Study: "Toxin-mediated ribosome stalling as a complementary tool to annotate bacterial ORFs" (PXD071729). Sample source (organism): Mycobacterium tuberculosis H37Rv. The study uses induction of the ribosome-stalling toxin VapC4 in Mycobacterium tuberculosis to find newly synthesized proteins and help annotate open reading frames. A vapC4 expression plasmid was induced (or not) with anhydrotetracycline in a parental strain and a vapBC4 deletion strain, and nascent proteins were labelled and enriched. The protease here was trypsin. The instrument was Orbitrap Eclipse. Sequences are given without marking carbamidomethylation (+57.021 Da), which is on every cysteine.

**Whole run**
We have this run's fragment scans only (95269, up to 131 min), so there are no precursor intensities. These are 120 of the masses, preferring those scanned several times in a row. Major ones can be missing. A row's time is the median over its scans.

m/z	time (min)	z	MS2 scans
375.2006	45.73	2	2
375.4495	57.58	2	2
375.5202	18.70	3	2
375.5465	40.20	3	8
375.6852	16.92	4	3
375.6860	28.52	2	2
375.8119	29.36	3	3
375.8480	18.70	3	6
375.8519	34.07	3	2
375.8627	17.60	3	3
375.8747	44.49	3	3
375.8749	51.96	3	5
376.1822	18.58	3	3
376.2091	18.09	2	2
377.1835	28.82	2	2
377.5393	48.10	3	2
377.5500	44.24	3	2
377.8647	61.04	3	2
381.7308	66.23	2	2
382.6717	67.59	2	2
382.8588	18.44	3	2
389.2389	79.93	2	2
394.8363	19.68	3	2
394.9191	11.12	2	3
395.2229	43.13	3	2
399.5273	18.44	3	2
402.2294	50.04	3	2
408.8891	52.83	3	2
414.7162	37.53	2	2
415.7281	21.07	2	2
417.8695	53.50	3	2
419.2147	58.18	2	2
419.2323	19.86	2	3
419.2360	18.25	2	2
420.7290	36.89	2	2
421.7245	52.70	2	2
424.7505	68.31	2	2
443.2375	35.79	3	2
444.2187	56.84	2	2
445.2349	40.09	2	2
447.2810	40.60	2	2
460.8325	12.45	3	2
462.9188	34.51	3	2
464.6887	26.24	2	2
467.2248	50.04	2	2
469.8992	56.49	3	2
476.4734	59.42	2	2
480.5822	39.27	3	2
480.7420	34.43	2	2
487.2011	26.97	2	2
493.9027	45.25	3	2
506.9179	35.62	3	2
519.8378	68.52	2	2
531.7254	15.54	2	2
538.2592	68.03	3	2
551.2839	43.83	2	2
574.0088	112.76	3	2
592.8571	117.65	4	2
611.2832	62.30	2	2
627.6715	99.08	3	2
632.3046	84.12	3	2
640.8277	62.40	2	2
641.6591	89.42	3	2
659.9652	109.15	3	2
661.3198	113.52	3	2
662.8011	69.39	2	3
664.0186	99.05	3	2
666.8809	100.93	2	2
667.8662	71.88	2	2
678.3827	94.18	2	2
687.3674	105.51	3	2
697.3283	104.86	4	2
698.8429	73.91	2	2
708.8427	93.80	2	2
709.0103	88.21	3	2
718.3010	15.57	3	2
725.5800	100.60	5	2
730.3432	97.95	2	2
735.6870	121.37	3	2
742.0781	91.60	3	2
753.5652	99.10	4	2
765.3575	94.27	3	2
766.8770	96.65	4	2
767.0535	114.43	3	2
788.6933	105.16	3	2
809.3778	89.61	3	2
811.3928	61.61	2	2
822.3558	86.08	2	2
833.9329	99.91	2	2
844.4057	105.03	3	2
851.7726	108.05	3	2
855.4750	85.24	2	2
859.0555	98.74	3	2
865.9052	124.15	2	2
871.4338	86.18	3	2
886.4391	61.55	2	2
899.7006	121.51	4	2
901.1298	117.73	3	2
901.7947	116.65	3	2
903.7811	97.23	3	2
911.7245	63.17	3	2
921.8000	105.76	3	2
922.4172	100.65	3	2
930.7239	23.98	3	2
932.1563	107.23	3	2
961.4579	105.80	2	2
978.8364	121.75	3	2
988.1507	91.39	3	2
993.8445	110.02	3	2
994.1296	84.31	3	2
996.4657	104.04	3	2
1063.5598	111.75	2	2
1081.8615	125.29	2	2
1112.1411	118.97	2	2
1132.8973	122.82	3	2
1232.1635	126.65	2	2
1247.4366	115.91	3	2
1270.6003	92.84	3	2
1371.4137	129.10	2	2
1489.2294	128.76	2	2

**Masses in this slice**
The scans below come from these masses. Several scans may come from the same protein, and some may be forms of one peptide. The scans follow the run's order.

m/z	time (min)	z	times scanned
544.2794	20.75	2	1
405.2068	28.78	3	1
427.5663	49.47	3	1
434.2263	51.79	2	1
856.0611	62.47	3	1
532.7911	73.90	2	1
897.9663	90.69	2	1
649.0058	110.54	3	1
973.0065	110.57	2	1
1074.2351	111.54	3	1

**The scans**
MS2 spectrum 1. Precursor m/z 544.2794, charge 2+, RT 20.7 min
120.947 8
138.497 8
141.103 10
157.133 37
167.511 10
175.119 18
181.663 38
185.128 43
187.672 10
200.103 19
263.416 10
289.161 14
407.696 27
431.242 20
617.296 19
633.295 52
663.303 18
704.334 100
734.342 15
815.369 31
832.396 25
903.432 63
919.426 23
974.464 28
Ranking:
- IAAQASDQQR	near certain
Assigned peaks:
  704.334 y6
  903.432 y8
  633.295 y5
  185.128 b2
  157.133 a2
  815.369 y7-NH3
  974.464 y9
  407.696 y7-H2O²⁺
  832.396 y7
  431.242 y3
  200.103 int AQ
  175.119 y1

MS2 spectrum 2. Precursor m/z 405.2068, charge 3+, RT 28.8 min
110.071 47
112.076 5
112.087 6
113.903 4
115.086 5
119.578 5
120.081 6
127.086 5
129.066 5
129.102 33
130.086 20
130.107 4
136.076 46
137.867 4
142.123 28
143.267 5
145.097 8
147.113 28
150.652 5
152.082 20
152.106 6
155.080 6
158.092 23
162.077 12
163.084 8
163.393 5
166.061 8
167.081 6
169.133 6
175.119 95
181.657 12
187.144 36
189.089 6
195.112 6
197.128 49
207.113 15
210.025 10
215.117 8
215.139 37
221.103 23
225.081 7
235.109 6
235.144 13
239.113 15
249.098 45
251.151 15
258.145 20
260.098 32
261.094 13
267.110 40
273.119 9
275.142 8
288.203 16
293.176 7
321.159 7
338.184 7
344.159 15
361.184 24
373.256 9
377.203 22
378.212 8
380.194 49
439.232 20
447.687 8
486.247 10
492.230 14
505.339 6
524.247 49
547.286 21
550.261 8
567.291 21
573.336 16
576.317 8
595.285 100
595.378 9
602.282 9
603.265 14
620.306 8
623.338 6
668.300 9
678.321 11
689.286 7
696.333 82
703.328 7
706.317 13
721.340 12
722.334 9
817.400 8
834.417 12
Ranking:
- LEHITQDTEK	near certain
Assigned peaks:
  380.194 b3
  110.071 immonium H
  215.139 a2
  129.102 y1-H2O
  147.113 y1
  377.203 y3
  130.086 y1-NH3
  258.145 y2-H2O
  603.265 y5-NH3
  492.230 y4
  721.340 y6
  834.417 y7
  486.247 y8²⁺
  602.282 y5-H2O
  576.317 b5-H2O
  817.400 y7-NH3
  703.328 y6-H2O

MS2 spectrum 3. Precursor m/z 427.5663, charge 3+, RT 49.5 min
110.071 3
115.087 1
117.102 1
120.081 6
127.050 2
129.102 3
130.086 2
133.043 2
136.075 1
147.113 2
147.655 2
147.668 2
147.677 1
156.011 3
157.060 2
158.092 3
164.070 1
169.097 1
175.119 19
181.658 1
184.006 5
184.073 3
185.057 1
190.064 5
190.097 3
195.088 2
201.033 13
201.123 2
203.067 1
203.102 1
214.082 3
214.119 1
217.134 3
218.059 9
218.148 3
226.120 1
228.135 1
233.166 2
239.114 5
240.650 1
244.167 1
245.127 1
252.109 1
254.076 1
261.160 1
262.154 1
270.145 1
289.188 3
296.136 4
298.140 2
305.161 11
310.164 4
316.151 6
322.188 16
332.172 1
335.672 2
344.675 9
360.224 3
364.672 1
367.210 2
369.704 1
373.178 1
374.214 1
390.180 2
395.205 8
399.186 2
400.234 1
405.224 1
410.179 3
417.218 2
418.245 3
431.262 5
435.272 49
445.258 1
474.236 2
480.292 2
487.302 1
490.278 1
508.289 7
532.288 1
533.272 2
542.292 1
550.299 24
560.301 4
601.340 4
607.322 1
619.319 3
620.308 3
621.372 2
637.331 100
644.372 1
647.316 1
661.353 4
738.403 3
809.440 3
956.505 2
Ranking:
- VQPFAHNLAQR	very likely
Assigned peaks:
  175.119 y1
  120.081 immonium F
  601.340 y5
  809.440 y7
  158.092 y1-NH3
  110.071 immonium H
  738.403 y6
  956.505 y8
  369.704 y6²⁺
  228.135 b2
  487.302 y4
  374.214 y3
  405.224 y7²⁺
Looks chimeric with: THGVILTEAAAAK, charge 3, m/z 427.91; its peaks: y1 147.113, y2 218.148, b2 239.114, y3 289.188, b3 296.136, y4 360.224, b4 395.205, y5 431.262, b5 508.289, y6 560.301, b6 621.372, y7 661.353

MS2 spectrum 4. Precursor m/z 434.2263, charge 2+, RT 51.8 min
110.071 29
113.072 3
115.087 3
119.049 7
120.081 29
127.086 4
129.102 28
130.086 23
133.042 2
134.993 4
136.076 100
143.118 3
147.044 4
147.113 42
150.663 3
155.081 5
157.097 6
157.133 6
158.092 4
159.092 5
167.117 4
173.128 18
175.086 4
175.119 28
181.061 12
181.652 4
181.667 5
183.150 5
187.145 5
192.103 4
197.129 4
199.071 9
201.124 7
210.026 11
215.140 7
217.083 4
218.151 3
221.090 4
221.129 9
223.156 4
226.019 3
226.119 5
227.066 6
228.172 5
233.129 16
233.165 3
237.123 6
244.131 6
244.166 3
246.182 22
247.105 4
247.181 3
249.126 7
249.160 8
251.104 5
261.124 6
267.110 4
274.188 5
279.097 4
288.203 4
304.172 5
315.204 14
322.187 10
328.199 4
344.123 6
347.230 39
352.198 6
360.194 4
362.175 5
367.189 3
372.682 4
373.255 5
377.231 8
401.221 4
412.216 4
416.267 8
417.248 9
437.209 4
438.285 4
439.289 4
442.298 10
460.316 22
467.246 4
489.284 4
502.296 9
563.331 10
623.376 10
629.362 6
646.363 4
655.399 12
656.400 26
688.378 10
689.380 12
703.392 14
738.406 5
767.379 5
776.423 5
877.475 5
Ranking:
- EDYLTVK	near certain
Assigned peaks:
  136.076 immonium Y
  147.113 y1
  347.230 y3
  129.102 y1-H2O
  130.086 y1-NH3
  460.316 y4
  246.182 y2
  442.298 y4-H2O
  623.376 y5
  227.066 b2-H2O
  228.172 y2-H2O
  738.406 y6
  217.083 a2

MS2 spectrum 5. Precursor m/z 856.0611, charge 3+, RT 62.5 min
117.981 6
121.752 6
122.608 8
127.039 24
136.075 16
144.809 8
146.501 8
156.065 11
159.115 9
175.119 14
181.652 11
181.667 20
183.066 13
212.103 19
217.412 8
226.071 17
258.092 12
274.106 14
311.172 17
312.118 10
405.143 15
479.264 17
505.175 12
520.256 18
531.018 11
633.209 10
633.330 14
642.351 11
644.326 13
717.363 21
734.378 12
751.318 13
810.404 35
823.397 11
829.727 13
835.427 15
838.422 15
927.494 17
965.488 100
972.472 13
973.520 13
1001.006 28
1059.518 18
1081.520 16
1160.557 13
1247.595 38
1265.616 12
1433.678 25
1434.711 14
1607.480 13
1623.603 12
Ranking: unassigned

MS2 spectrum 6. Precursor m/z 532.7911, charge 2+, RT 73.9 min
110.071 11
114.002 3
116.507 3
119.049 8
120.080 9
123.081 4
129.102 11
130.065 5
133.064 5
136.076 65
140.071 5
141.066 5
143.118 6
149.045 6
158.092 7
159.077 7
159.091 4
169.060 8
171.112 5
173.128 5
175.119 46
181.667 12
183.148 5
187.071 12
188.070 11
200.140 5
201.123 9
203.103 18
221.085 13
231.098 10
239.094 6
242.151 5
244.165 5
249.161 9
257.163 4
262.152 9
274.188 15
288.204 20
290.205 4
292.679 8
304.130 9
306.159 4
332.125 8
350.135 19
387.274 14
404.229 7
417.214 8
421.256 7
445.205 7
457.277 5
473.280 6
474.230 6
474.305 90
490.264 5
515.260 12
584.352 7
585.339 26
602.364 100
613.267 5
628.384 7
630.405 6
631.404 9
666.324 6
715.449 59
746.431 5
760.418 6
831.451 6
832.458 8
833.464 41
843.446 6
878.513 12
Ranking:
- EGYLQSIVR	near certain
Assigned peaks:
  602.364 y5
  474.305 y4
  136.076 immonium Y
  715.449 y6
  175.119 y1
  585.339 y5-NH3
  350.135 b3
  274.188 y2
  387.274 y3
  878.513 y7
  187.071 b2
  201.123 int SI
  332.125 b3-H2O
  169.060 b2-H2O
  292.679 y5-H2O²⁺
  584.352 y5-H2O
  158.092 y1-NH3
  445.205 b4-H2O
  159.077 a2
  457.277 y4-NH3
  242.151 int LQ
  173.128 int SI-CO
  257.163 y2-NH3

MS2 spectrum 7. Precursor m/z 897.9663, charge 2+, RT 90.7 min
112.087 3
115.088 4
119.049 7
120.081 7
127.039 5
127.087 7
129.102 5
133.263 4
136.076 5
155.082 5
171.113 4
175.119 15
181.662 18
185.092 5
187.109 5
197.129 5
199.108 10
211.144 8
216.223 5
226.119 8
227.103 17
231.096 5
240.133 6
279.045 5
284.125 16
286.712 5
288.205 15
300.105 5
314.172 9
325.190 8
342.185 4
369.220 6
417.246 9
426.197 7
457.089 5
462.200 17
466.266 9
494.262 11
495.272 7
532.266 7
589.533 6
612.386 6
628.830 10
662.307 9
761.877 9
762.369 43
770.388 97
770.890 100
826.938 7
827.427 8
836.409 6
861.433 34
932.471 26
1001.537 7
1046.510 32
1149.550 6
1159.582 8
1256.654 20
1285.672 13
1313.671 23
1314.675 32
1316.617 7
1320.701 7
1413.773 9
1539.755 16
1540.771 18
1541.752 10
Ranking:
- AAIPEGPINAVTEDELR	near certain
Assigned peaks:
  770.890 y14²⁺ iso1
  770.388 y14²⁺
  762.369 y6
  861.433 y7
  1046.510 y9
  1314.675 y12 iso1
  932.471 y8
  1313.671 y12
  1256.654 y11
  1540.771 y14 iso1
  227.103 int PE
  284.125 int PEG
  1539.755 y14
  175.119 y1
  288.205 y2
  494.262 int PEGPI
  199.108 int PE-CO
  628.830 y11²⁺
  761.877 y14-NH3²⁺
  417.246 y3
  1159.582 y10
  211.144 int IP
  325.190 int PIN
  826.938 y15²⁺
  127.087 int GP-CO
  532.266 y4
  155.082 int GP
  231.096 int TE
  171.113 int AV
  115.088 a2
  112.087 immonium R-NH3

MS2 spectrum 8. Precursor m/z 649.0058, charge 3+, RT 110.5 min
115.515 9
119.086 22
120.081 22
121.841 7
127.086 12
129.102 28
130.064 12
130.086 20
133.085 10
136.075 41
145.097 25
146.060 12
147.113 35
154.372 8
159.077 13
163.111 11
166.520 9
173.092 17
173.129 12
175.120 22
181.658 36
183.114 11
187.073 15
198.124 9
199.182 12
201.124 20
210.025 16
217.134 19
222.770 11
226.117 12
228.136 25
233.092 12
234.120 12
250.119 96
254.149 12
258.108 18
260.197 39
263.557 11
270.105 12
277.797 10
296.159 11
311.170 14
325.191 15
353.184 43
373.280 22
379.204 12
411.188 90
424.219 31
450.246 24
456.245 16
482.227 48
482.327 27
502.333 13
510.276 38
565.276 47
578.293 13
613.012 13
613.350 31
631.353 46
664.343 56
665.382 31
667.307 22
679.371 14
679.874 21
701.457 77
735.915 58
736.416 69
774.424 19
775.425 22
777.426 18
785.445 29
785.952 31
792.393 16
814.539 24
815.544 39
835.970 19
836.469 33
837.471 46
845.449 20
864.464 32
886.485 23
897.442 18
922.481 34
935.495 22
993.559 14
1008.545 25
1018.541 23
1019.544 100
Ranking:
- EVVQPGTEGLASLVDAFGR	near certain
Assigned peaks:
  664.343 y6
  565.276 y5
  864.464 y8
  424.219 y8-NH3²⁺
  450.246 y4
  120.081 immonium F
  175.120 y1
  935.495 y9
  201.124 a2
  897.442 b9
  777.426 y7
  456.245 b4
  379.204 y3

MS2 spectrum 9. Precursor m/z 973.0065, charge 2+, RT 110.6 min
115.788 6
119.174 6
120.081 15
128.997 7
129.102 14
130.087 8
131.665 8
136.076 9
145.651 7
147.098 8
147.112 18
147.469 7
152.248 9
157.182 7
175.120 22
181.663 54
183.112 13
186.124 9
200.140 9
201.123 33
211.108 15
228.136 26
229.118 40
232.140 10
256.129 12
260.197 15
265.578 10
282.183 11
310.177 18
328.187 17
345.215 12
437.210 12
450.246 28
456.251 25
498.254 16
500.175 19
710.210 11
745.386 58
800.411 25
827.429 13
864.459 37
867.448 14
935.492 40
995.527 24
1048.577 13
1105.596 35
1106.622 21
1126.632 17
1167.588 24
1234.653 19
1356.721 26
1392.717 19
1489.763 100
Same neutral mass as scan 8, at another charge and at about the same time. Recurring here: scan 8's b4, y1, y4, y8 and y9.
Ranking:
- EVVQPGTEGLASLVDAFGR	near certain
Assigned peaks:
  1489.763 y15
  745.386 y15²⁺
  229.118 b2
  935.492 y9
  864.459 y8
  1105.596 y11
  201.123 a2
  450.246 y4
  228.136 int VQ
  800.411 y16-H2O²⁺
  456.251 b4
  175.120 y1
  1234.653 y12
  1392.717 y14
  310.177 b3-H2O
  328.187 b3
  120.081 immonium F
  211.108 b2-H2O
  1048.577 y10
  256.129 int PGT
  232.140 y2
  200.140 int VQ-CO

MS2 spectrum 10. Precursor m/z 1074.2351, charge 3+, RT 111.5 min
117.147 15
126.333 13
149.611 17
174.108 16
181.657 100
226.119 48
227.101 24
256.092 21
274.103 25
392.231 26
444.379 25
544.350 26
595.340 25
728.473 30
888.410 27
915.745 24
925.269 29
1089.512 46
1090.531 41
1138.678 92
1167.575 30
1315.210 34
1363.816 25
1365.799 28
Ranking:
- GESVAFGEGVRPPWSIGEPQPELAALIVQGK as its M+2 isotope	toss-up
Assigned peaks:
  1138.678 y11
  1089.512 b11
  728.473 y7
  544.350 y5
  274.103 b3
  1363.816 y13
  256.092 b3-H2O

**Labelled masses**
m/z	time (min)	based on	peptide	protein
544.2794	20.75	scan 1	IAAQASDQQR	coaE
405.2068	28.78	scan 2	LEHITQDTEK	coaE
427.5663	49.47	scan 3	VQPFAHNLAQR	coaE
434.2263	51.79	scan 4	EDYLTVK	coaE
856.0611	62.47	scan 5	unassigned	-
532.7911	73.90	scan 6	EGYLQSIVR	htm
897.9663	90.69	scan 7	AAIPEGPINAVTEDELR	htm
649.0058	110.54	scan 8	EVVQPGTEGLASLVDAFGR	coaE
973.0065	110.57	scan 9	EVVQPGTEGLASLVDAFGR	coaE
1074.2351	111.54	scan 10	GESVAFGEGVRPPWSIGEPQPELAALIVQGK as its M+2 isotope (uncertain)	htm, if the peptide is right

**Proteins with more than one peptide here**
- Scans 1, 2, 3, 4, 8 and 9: 5 peptides of Dephospho-CoA kinase (coaE, P9WPA3). These scans cover residues 37-55, 156-165, 194-204, 289-298 and 361-367 of its 407 residues.
- Scans 6 and 7: 2 peptides of 2-heptyl-1-hydroxyquinolin-4(1H)-one methyltransferase (htm, P9WKL5). These scans cover residues 147-155 and 171-187 of its 241 residues. Scan 10 may belong here too.